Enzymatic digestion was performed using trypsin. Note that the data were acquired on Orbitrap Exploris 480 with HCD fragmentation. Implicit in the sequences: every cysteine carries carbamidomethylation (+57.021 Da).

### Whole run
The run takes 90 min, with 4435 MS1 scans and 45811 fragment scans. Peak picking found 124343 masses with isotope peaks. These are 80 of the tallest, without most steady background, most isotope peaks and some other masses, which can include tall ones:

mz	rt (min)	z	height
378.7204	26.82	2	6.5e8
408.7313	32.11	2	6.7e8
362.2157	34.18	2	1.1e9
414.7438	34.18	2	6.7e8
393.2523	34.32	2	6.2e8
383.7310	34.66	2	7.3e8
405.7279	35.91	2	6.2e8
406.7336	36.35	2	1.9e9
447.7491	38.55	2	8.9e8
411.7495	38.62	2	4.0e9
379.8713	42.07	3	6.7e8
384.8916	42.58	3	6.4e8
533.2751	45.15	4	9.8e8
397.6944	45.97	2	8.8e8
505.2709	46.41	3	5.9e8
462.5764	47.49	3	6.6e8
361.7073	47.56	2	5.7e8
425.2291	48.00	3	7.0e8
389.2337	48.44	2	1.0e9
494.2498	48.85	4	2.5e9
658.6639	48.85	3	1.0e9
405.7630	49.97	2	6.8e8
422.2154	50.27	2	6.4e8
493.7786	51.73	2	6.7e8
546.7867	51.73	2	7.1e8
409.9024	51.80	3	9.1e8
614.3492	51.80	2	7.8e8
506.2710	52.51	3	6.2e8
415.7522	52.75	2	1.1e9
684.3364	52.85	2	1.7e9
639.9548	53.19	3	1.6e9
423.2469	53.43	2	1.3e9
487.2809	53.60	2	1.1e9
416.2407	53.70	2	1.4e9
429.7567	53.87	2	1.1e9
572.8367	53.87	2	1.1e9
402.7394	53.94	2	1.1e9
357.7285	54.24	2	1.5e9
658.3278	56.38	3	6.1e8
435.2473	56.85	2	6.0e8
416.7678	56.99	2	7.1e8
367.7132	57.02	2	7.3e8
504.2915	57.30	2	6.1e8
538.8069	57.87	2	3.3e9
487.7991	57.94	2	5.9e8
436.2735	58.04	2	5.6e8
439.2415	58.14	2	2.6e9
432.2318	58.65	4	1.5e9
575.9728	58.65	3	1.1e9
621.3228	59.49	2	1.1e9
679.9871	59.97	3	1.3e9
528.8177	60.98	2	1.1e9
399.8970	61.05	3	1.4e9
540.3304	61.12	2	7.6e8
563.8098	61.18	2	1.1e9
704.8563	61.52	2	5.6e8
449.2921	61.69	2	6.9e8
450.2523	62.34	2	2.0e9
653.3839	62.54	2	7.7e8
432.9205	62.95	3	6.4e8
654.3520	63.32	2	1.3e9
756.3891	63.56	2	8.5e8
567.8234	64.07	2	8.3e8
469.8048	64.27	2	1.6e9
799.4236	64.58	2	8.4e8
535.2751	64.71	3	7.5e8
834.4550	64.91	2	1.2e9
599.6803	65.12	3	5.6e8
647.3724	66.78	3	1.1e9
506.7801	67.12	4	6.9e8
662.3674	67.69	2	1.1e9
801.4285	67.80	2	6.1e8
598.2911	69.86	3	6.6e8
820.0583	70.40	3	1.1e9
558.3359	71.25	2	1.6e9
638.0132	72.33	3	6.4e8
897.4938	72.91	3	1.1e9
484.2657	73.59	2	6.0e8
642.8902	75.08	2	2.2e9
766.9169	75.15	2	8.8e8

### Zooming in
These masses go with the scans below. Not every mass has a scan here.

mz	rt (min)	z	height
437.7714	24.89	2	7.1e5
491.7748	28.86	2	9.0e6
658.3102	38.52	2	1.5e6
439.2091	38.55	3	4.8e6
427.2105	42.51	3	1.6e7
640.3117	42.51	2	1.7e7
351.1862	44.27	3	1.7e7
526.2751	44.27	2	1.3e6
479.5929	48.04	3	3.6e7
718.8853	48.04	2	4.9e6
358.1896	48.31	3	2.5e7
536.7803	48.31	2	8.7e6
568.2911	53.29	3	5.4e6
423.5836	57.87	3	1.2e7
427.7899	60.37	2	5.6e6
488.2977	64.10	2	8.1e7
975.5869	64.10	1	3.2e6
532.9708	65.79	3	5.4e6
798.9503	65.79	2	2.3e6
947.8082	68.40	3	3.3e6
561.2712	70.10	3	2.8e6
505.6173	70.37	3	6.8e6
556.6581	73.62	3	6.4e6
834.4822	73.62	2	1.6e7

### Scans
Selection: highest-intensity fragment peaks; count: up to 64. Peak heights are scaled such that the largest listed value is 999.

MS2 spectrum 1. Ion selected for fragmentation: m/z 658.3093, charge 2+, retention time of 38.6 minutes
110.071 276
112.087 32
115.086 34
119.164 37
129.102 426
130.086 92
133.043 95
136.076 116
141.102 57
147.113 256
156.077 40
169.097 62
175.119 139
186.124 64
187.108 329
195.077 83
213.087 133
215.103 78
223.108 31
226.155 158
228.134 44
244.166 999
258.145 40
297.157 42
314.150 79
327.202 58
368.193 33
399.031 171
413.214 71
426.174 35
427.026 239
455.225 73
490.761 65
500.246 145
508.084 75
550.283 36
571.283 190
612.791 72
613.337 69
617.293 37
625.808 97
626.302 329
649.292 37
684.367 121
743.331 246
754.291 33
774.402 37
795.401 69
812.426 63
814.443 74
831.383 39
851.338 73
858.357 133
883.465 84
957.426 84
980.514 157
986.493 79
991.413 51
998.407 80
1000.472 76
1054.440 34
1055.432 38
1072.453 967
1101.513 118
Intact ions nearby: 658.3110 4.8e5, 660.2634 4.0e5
Ions assigned: 244.166 y2, 1072.453 b10, 129.102 y1-H2O, 187.108 a2, 147.113 y1, 226.155 y2-H2O, 1101.513 y10, 130.086 y1-NH3, 957.426 b9, 986.493 y9, 215.103 b2, 814.443 y7, 1055.432 b10-NH3, 1054.440 b10-H2O, 112.087 immonium R-NH3
Ranking:
#1 DVDGDGLREDPK [very high]

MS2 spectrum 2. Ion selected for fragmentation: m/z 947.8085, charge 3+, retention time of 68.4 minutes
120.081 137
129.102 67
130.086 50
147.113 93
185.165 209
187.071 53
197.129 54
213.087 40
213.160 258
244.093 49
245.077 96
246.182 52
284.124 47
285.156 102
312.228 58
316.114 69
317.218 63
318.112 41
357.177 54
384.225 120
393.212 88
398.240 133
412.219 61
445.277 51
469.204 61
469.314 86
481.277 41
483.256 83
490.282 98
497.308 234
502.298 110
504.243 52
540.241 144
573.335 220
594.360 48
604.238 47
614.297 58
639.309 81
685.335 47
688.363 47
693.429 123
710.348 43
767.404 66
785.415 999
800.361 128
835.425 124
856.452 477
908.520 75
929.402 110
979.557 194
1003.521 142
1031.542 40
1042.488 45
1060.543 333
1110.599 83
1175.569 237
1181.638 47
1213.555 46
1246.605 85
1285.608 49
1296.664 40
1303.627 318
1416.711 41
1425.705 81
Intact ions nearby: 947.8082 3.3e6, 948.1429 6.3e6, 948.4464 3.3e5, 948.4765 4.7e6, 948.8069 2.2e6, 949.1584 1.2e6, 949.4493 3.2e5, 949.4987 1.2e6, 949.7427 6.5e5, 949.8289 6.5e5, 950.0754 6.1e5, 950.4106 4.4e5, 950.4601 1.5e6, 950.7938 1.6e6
Ions assigned: 785.415 y9, 856.452 y10, 1060.543 y12, 1303.627 y15, 213.160 b2, 1175.569 y13, 497.308 b6, 573.335 y7, 185.165 a2, 979.557 b11, 1003.521 y11, 120.081 immonium F, 693.429 b8, 502.298 y6, 285.156 int(VGGA), 245.077 int(DE), 147.113 y1, 393.212 y9++, 469.314 a6, 1246.605 y14, 483.256 int(PVSQA), 1110.599 b12, 1425.705 b15, 908.520 b10, 316.114 int(ADE), 129.102 y1-H2O, 767.404 y9-H2O, 317.218 y3, 412.219 int(PVSQ), 469.204 int(PDAGGA), 614.297 int(PVSQAM), 312.228 b3, 357.177 int(IGAD), 197.129 int(PV), 187.071 int(AD), 246.182 y2, 445.277 y5, 130.086 y1-NH3, 1285.608 y15-H2O, 244.093 int(GAD), 594.360 b7, 1181.638 b13, 284.124 int(APD), 688.363 y8, 1416.711 y16, 318.112 int(MAD), 1296.664 b14, 213.087 int(PD)
Ranking:
#1 VIVGGAPVSQAMADEIGADGFAPDAGGAAVK [very high]

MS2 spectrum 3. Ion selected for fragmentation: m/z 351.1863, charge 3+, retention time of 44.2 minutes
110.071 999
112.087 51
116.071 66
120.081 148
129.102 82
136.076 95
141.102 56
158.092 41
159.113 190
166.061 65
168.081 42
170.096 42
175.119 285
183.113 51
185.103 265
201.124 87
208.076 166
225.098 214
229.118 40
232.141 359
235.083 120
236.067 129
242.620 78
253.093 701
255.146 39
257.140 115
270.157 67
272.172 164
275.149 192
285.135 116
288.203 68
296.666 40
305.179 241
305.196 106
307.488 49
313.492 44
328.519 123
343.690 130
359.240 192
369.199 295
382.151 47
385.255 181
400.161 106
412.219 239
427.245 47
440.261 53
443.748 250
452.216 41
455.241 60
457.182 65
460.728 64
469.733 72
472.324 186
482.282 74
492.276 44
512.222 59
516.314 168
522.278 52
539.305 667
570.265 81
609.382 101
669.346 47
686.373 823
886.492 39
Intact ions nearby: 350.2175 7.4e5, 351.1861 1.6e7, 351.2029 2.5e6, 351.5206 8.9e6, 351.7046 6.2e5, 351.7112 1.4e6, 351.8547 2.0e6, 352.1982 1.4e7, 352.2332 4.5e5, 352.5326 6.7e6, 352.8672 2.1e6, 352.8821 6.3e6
Ions assigned: 110.071 immonium H, 686.373 y6, 253.093 int(DH), 539.305 y5, 232.141 y2, 369.199 y3, 175.119 y1, 185.103 y3++, 412.219 y7++, 225.098 int(DH-CO), 275.149 y7+++, 120.081 immonium F, 343.690 y6++, 285.135 int(HF), 257.140 int(HF-CO), 400.161 int(DHF), 201.124 a2, 570.265 b5, 482.282 y4, 469.733 y8++, 270.157 y5++, 457.182 int(DHFG), 460.728 y8-H2O++, 455.241 int(HFGL), 522.278 y5-NH3, 112.087 immonium R-NH3, 669.346 y6-NH3, 313.492 y8+++, 158.092 y1-NH3, 229.118 b2
Ranking:
#1 IDHFGLHGR [very high]

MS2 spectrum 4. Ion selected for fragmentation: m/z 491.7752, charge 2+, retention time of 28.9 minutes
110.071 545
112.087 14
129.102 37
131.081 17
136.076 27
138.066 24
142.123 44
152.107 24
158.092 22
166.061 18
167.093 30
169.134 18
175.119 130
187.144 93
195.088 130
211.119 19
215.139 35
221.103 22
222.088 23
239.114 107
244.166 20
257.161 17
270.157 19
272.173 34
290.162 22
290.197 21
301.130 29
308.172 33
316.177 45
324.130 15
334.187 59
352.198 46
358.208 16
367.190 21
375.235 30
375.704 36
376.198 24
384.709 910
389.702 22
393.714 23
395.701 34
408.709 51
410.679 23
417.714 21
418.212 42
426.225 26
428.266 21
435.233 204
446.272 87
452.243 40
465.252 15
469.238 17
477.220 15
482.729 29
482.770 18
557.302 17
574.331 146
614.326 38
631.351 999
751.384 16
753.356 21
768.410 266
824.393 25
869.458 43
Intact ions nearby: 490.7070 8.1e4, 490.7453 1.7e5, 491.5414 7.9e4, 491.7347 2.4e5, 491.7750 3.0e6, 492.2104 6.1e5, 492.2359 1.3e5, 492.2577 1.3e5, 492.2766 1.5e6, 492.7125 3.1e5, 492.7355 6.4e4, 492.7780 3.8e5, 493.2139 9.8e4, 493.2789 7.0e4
Ions assigned: 631.351 y6, 384.709 y7++, 110.071 immonium H, 768.410 y7, 435.233 y8++, 574.331 y5, 195.088 int(HG), 175.119 y1, 239.114 int(TH), 187.144 a2, 446.272 y4, 334.187 b3-H2O, 352.198 b3, 316.177 y6++, 869.458 y8, 614.326 y6-NH3, 375.704 y7-H2O++, 215.139 b2, 167.093 int(HG-CO), 375.235 y3, 426.225 y8-H2O++, 376.198 y7-NH3++, 221.103 int(TH-H2O), 158.092 y1-NH3, 428.266 y4-H2O, 211.119 int(TH-CO), 482.770 p-H2O++, 557.302 y5-NH3, 257.161 y2-NH3, 751.384 y7-NH3, 358.208 y3-NH3, 112.087 immonium R-NH3
Ranking:
#1 LTHGQATVR [very high]

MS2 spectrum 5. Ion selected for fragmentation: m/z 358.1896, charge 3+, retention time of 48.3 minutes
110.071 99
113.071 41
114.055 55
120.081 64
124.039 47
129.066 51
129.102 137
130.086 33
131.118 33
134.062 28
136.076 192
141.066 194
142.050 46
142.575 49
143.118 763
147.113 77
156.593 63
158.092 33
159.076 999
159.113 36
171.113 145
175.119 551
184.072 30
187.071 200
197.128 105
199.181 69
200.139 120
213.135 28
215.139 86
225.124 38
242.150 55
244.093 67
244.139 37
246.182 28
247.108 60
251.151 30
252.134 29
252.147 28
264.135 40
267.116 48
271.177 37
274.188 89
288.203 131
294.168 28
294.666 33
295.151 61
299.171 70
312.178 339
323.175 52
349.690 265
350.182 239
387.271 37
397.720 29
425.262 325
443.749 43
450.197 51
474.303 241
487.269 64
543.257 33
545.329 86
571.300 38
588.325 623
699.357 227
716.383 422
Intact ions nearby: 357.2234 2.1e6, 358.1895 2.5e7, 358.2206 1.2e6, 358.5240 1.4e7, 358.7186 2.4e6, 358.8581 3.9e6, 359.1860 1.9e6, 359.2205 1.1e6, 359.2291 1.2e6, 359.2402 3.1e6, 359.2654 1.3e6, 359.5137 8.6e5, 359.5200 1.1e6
Ions assigned: 159.076 a2, 143.118 int(GL-CO), 588.325 y4, 175.119 y1, 716.383 y5, 312.178 y2, 425.262 y3, 350.182 y5-NH3++, 699.357 y5-NH3, 187.071 b2, 136.076 immonium Y, 171.113 int(GL), 110.071 immonium H, 299.171 int(GLQ), 244.093 b3, 156.593 y2++, 295.151 y2-NH3, 242.150 int(LQ), 129.066 int(AG), 443.749 y7++, 571.300 y4-NH3, 158.092 y1-NH3, 294.666 y4++, 251.151 int(LH), 213.135 y3++, 294.168 y2-H2O
Ranking:
#1 DAGLQYLHR [very high]

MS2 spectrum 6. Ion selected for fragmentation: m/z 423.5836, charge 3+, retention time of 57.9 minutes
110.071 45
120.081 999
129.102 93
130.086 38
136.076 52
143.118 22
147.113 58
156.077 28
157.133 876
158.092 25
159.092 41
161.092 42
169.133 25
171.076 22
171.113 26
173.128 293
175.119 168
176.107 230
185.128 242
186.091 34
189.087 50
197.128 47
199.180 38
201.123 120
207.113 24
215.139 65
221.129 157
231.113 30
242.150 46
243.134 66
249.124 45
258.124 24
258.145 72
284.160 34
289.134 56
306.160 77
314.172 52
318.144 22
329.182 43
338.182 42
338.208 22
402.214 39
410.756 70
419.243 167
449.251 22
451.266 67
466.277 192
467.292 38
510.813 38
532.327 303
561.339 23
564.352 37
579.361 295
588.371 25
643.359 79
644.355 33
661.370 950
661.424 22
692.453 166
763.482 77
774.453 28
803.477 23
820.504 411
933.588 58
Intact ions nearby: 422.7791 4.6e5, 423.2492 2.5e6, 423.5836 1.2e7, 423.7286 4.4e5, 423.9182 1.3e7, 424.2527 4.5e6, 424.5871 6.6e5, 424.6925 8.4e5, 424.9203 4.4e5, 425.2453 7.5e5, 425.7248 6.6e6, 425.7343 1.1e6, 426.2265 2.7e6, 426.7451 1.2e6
Ions assigned: 120.081 immonium F, 820.504 y7, 579.361 y4, 466.277 y3, 221.129 a2, 129.102 y1-H2O, 763.482 y6, 258.145 int(SLG), 410.756 y7++, 147.113 y1, 933.588 y8, 136.076 immonium Y, 242.150 int(LGA), 249.124 b2, 329.182 int(SLGA), 510.813 y9++, 130.086 y1-NH3, 467.292 y8++, 231.113 b2-H2O, 561.339 y10++, 318.144 b3-H2O, 449.251 y3-NH3
Ranking:
#1 FTSLGAIIYRK [very high]

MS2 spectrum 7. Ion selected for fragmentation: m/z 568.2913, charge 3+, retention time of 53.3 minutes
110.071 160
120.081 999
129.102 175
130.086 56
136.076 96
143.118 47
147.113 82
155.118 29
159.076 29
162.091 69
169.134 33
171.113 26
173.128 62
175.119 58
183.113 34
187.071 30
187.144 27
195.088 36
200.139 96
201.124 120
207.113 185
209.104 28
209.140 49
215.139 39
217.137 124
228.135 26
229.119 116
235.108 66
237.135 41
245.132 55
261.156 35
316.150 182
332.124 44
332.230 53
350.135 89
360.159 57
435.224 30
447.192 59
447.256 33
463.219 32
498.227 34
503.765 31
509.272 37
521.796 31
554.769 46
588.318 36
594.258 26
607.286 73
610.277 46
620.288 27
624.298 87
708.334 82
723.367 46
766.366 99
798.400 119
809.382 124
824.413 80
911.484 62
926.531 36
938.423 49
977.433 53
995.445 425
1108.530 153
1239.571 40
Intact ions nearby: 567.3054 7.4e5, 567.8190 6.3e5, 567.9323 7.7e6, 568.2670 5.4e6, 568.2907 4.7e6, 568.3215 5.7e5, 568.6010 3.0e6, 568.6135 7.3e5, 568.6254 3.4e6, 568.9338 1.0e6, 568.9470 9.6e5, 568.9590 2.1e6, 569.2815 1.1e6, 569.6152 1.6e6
Ions assigned: 120.081 immonium F, 316.150 int(TVD), 129.102 y1-H2O, 110.071 immonium H, 766.366 b8, 624.298 y5, 147.113 y1, 824.413 y7, 130.086 y1-NH3, 723.367 y6, 610.277 b6, 509.272 y4, 261.156 y2, 463.219 int(VDTF)
Ranking:
#1 VMHGQGVGITVDTFNK [very high]

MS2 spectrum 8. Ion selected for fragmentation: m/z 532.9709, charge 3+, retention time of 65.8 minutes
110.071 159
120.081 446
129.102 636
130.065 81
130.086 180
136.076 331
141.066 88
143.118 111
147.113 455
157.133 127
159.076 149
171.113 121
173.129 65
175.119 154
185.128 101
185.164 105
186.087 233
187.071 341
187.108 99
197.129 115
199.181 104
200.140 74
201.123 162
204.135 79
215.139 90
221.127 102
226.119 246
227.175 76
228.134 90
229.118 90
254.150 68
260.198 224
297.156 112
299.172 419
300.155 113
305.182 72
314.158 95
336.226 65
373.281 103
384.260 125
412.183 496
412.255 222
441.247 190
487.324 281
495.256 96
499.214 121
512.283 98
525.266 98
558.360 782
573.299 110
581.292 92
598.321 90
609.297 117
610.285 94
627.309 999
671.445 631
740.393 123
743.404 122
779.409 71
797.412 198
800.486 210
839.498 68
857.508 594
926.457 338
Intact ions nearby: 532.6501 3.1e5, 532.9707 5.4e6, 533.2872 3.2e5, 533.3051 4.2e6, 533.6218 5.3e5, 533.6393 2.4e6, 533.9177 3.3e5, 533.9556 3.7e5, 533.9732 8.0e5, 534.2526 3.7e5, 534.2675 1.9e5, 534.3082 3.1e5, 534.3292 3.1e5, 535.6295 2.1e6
Ions assigned: 627.309 b6, 558.360 y5, 129.102 y1-H2O, 671.445 y6, 857.508 y8, 412.183 int(PQAD), 147.113 y1, 299.172 int(LAN), 187.071 int(AD), 926.457 b9, 487.324 y4, 226.119 int(PQ), 186.087 int(AN), 260.198 y2, 412.255 int(LANL), 800.486 y7, 797.412 b8, 441.247 b4, 130.086 y1-NH3, 201.123 int(DL-CO), 159.076 int(AD-CO), 157.133 int(LA-CO), 740.393 b7, 171.113 int(LG), 609.297 b6-H2O, 300.155 int(ADL), 297.156 int(PQA), 143.118 int(LG-CO), 199.181 int(LI-CO), 373.281 y3, 221.127 b4++, 185.128 int(LA), 512.283 b5, 525.266 int(PQADL), 495.256 b5-NH3, 314.158 b6++, 610.285 b6-NH3, 229.118 int(DL), 228.134 int(NL), 227.175 int(LI), 200.140 int(NL-CO), 779.409 b8-H2O, 839.498 y8-H2O, 336.226 y6++
Ranking:
#1 KSPQADLGELANLIK [very high]

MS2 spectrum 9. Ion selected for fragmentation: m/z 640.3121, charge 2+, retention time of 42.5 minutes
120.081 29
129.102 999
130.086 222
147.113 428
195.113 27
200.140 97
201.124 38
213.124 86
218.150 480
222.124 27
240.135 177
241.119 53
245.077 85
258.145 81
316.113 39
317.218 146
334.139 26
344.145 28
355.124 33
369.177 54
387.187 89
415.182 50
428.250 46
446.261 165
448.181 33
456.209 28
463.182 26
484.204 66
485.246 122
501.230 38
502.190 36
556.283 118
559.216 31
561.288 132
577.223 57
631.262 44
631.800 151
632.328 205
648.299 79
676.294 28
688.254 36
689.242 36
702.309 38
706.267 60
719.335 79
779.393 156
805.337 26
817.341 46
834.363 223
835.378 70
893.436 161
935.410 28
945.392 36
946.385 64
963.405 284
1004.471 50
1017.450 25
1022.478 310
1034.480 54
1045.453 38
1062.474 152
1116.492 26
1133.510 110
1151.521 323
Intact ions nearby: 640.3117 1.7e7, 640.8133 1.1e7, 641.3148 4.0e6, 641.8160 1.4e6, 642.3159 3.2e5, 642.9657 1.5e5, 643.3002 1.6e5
Ions assigned: 129.102 y1-H2O, 218.150 y2, 147.113 y1, 1151.521 y10, 1022.478 y9, 963.405 b8, 834.363 b7, 130.086 y1-NH3, 632.328 y6, 240.135 b2-H2O, 446.261 y4, 893.436 y8, 779.393 y7, 1062.474 b9, 631.800 p-NH3++, 317.218 y3, 561.288 y5, 1133.510 b10, 200.140 y2-H2O, 387.187 b3, 245.077 int(DE), 258.145 b2, 719.335 b6, 648.299 b5, 484.204 b4-NH3, 946.385 b8-NH3, 1034.480 a9, 369.177 b3-H2O, 241.119 b2-NH3, 1004.471 y9-H2O, 415.182 int(ADEV), 428.250 y4-H2O, 817.341 b7-NH3, 316.113 int(ADE), 702.309 b6-NH3, 501.230 b4, 1045.453 b9-NH3, 201.124 y2-NH3, 945.392 b8-H2O, 448.181 int(NFAD), 120.081 immonium F, 935.410 a8, 344.145 int(DEV), 1116.492 b10-NH3, 463.182 int(FADE), 334.139 int(FAD)
Ranking:
#1 KEENFADEVAK [very high]

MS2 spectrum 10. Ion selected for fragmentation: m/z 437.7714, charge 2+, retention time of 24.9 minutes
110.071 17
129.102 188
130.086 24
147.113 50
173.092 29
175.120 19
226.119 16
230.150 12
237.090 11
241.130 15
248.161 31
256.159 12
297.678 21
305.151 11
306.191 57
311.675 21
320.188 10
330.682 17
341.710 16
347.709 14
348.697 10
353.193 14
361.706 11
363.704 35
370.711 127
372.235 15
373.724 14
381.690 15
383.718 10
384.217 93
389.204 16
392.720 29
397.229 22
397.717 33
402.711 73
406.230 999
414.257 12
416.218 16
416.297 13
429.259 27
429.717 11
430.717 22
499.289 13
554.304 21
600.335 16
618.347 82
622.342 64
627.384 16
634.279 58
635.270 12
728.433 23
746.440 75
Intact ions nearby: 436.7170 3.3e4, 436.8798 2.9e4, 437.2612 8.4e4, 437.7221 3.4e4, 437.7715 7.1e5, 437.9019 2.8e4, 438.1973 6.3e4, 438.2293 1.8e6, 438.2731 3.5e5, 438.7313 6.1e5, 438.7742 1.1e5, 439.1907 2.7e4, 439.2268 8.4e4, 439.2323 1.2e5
Ions assigned: 129.102 y1-H2O, 618.347 y6, 746.440 y7, 147.113 y1, 248.161 y2, 429.259 p-NH3++, 130.086 y1-NH3, 728.433 b7, 600.335 y6-H2O, 627.384 b6, 373.724 y7++, 230.150 y2-H2O
Ranking:
#1 KKGEALTK [high]

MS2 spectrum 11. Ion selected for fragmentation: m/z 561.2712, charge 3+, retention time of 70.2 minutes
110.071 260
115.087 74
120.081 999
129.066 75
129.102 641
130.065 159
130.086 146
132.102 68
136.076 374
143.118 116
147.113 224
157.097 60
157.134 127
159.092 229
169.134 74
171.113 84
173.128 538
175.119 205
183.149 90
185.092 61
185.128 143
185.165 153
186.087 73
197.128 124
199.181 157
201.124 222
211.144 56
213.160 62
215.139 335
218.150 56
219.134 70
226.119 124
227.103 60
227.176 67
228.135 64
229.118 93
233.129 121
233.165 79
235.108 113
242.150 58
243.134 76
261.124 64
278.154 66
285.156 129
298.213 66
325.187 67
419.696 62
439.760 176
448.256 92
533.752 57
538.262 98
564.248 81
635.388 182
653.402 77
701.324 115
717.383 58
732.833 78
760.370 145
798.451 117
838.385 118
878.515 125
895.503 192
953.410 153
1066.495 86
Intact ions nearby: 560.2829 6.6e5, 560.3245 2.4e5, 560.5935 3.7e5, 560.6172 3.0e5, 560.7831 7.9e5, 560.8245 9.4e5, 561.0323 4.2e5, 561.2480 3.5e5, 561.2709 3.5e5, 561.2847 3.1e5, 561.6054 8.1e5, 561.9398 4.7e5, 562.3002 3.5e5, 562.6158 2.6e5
Ions assigned: 120.081 immonium F, 173.128 a2, 136.076 immonium Y, 110.071 immonium H, 159.092 immonium W, 201.124 b2, 175.119 y1, 953.410 y7, 838.385 y6, 701.324 y5, 538.262 y4, 1066.495 y8, 732.833 y11-NH3++, 261.124 y4-NH3++, 419.696 y6++, 533.752 y8++
Ranking:
#1 SLQTWLDHYFSER [very high]

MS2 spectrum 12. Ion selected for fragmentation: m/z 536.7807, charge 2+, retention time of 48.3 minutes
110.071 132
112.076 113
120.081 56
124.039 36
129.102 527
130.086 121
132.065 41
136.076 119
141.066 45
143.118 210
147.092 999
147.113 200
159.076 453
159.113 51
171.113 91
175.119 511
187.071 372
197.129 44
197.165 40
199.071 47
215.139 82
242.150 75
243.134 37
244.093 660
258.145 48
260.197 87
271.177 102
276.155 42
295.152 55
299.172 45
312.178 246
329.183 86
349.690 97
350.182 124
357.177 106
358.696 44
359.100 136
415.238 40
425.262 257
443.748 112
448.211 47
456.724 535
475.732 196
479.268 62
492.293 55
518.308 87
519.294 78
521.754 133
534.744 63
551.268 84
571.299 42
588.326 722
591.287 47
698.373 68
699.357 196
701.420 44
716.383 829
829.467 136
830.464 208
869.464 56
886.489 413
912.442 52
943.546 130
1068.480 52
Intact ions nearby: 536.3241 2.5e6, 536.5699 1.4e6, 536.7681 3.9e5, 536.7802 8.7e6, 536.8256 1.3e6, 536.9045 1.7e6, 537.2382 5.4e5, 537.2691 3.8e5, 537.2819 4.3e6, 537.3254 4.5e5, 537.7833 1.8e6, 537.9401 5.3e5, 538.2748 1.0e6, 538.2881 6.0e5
Same neutral mass as scan 5, at another charge and at about the same time. Recurring here: that scan's b2, b3, y1, y2, y3, y4, y5 and y7++.
Ions assigned: 716.383 y5, 588.326 y4, 244.093 b3, 175.119 y1, 159.076 a2, 886.489 y7, 187.071 b2, 425.262 y3, 312.178 y2, 143.118 int(GL-CO), 699.357 y5-NH3, 829.467 y6, 110.071 immonium H, 350.182 y5-NH3++, 136.076 immonium Y, 443.748 y7++, 357.177 b4, 171.113 int(GL), 329.183 a4, 242.150 int(LQ), 479.268 y8++, 869.464 y7-NH3, 295.152 y2-NH3, 299.172 int(GLQ), 358.696 y5++, 571.299 y4-NH3, 415.238 y6++
Ranking:
#1 DAGLQYLHR [very high]

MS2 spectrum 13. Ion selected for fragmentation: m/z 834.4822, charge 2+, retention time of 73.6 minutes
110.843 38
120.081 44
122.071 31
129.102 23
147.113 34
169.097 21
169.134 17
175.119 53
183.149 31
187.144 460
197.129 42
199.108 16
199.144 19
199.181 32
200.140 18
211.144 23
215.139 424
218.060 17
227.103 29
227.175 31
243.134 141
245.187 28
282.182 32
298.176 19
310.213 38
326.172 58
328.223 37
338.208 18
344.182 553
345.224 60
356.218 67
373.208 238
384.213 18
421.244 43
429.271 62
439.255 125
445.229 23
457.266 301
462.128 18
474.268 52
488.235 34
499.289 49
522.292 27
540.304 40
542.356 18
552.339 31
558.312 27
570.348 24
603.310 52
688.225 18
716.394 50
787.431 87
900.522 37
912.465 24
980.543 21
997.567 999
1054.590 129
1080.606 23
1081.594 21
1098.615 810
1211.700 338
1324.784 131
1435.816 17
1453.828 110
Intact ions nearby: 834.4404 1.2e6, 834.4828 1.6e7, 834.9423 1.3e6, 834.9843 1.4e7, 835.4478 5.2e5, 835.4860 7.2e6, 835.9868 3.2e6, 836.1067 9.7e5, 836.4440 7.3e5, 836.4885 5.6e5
Ions assigned: 997.567 y9, 1098.615 y10, 344.182 b3, 187.144 a2, 215.139 b2, 1211.700 y11, 457.266 b4, 243.134 int(IE), 1324.784 y12, 439.255 b4-H2O, 1453.828 y13, 787.431 y7, 356.218 int(IEL), 429.271 a4, 345.224 y3, 326.172 b3-H2O, 175.119 y1, 603.310 y5, 474.268 y4, 716.394 y6, 499.289 y9++, 197.129 b2-H2O, 310.213 int(LIT-H2O), 328.223 int(LIT), 900.522 y8, 282.182 int(PIA), 199.181 int(LI-CO), 552.339 b5-H2O, 183.149 int(PI-CO), 227.175 int(LI), 570.348 b5, 211.144 int(PI), 1080.606 y10-H2O, 1081.594 y10-NH3, 980.543 y9-NH3, 338.208 int(IEL-H2O), 542.356 a5, 1435.816 y13-H2O, 199.108 int(TP)
Ranking:
#1 TIELITPIAIEEGLR [very high]

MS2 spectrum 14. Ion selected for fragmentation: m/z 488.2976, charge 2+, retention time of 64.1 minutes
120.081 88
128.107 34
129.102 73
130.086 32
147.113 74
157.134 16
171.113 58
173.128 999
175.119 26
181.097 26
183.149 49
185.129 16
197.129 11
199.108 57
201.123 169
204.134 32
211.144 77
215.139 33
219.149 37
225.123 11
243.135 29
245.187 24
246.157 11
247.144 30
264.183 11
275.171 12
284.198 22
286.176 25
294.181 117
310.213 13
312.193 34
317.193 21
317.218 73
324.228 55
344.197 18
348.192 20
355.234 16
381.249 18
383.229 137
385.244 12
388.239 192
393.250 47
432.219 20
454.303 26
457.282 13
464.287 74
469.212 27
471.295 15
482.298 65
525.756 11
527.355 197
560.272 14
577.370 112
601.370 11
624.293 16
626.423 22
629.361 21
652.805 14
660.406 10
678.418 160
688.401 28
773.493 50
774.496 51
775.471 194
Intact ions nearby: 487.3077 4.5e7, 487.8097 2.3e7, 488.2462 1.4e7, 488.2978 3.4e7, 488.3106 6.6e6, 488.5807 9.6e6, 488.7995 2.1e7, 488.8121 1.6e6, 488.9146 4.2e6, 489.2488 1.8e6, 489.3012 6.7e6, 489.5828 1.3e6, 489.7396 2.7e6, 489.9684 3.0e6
Ions assigned: 173.128 a2, 775.471 y7, 388.239 y7++, 201.123 b2, 678.418 y6, 383.229 int(PTLA), 294.181 y2, 577.370 y5, 120.081 immonium F, 211.144 int(IP), 464.287 y4, 147.113 y1, 129.102 y1-H2O, 482.298 int(PTLAV), 171.113 int(AV), 199.108 int(PT), 183.149 int(IP-CO), 393.250 y3, 219.149 int(VF-CO), 312.193 int(IPT), 215.139 int(TL), 130.086 y1-NH3, 247.144 int(VF), 181.097 int(PT-H2O), 286.176 int(TLA), 284.198 int(LAV), 629.361 int(PTLAVF), 157.134 int(LA-CO), 185.129 int(LA), 385.244 int(TLAV), 197.129 int(TL-H2O), 660.406 y6-H2O
Ranking:
#1 SIPTLAVFK [very high]

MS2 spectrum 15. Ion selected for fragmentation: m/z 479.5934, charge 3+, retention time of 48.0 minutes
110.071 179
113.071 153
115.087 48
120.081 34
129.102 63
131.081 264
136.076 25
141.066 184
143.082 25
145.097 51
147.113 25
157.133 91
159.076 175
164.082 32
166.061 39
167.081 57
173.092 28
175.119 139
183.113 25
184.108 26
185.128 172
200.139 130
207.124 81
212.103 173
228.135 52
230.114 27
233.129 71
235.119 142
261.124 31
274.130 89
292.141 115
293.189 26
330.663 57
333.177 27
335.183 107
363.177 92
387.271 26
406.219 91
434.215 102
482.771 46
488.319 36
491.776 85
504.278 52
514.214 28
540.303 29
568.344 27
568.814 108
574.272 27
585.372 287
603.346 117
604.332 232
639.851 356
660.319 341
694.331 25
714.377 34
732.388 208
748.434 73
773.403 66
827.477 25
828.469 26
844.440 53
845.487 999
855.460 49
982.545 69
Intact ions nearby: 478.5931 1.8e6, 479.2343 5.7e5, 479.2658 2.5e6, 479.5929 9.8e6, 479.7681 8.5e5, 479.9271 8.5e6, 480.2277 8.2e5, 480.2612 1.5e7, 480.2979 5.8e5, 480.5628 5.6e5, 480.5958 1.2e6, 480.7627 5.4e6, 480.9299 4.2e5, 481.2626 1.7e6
Ions assigned: 845.487 y7, 639.851 y12++, 585.372 y5, 131.081 a2, 604.332 y11++, 141.066 b2-H2O, 110.071 immonium H, 159.076 b2, 212.103 b3-H2O, 235.119 int(PH), 175.119 y1, 292.141 int(GPH), 568.814 y10++, 363.177 int(AGPH), 491.776 y8++, 207.124 int(PH-CO), 748.434 y6, 233.129 int(PY-CO), 982.545 y8, 145.097 int(TA-CO), 115.087 int(AA-CO), 482.771 y8-H2O++, 488.319 y4, 261.124 int(PY), 540.303 y9++, 173.092 int(TA), 230.114 b3, 574.272 b7-H2O, 568.344 y5-NH3, 828.469 y7-NH3, 293.189 y5++, 387.271 y3, 136.076 immonium Y, 827.477 y7-H2O, 143.082 int(AA)
Ranking:
#1 GTAAGPHPYPTIVR [very high]

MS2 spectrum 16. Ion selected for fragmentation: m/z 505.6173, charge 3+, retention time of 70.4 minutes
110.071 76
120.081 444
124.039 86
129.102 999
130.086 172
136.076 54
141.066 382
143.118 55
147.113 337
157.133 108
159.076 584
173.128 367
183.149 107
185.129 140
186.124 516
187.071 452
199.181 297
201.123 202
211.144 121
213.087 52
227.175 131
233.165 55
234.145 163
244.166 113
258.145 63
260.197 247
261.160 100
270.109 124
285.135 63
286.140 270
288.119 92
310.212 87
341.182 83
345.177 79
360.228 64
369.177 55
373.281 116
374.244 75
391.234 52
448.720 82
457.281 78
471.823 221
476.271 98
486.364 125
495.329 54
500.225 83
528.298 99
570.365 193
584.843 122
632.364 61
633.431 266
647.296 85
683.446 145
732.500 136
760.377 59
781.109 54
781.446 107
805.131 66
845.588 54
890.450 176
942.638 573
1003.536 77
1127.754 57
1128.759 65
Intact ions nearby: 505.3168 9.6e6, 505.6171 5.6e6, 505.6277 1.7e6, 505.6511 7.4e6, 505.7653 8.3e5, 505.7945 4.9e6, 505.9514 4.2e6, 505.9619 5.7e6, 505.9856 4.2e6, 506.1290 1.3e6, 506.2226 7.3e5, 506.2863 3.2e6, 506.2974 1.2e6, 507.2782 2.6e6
Ions assigned: 129.102 y1-H2O, 120.081 immonium F, 147.113 y1, 199.181 a2, 890.450 y7, 130.086 y1-NH3, 227.175 b2, 244.166 y2, 1003.536 y8, 110.071 immonium H, 391.234 y3
Ranking:
#1 ILDGLITNFHFPK [very high]
Looks chimeric with: GETVGKPLVFLILK (3+), giving 187.071 b2, 260.197 y2, 288.119 b3, 373.281 y3, 486.364 y4, 633.431 y5, 732.500 y6, 845.588 y7, 942.638 y8, 1127.754 y10

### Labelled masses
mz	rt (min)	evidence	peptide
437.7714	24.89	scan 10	KKGEALTK
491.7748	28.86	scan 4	LTHGQATVR
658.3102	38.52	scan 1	DVDGDGLREDPK
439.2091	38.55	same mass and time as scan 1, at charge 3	DVDGDGLREDPK
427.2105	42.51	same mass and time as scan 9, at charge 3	KEENFADEVAK
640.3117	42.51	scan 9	KEENFADEVAK
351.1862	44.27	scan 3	IDHFGLHGR
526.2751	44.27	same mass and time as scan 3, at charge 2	IDHFGLHGR
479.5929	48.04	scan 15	GTAAGPHPYPTIVR
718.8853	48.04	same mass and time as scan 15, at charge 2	GTAAGPHPYPTIVR
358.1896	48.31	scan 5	DAGLQYLHR
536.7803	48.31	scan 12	DAGLQYLHR
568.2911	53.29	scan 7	VMHGQGVGITVDTFNK
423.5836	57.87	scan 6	FTSLGAIIYRK
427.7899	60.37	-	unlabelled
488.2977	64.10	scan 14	SIPTLAVFK
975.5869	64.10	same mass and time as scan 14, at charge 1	SIPTLAVFK
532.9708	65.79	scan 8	KSPQADLGELANLIK
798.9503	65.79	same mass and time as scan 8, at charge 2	KSPQADLGELANLIK
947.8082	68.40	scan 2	VIVGGAPVSQAMADEIGADGFAPDAGGAAVK
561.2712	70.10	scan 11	SLQTWLDHYFSER
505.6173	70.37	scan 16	ILDGLITNFHFPK
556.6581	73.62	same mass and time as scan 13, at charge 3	TIELITPIAIEEGLR
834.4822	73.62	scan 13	TIELITPIAIEEGLR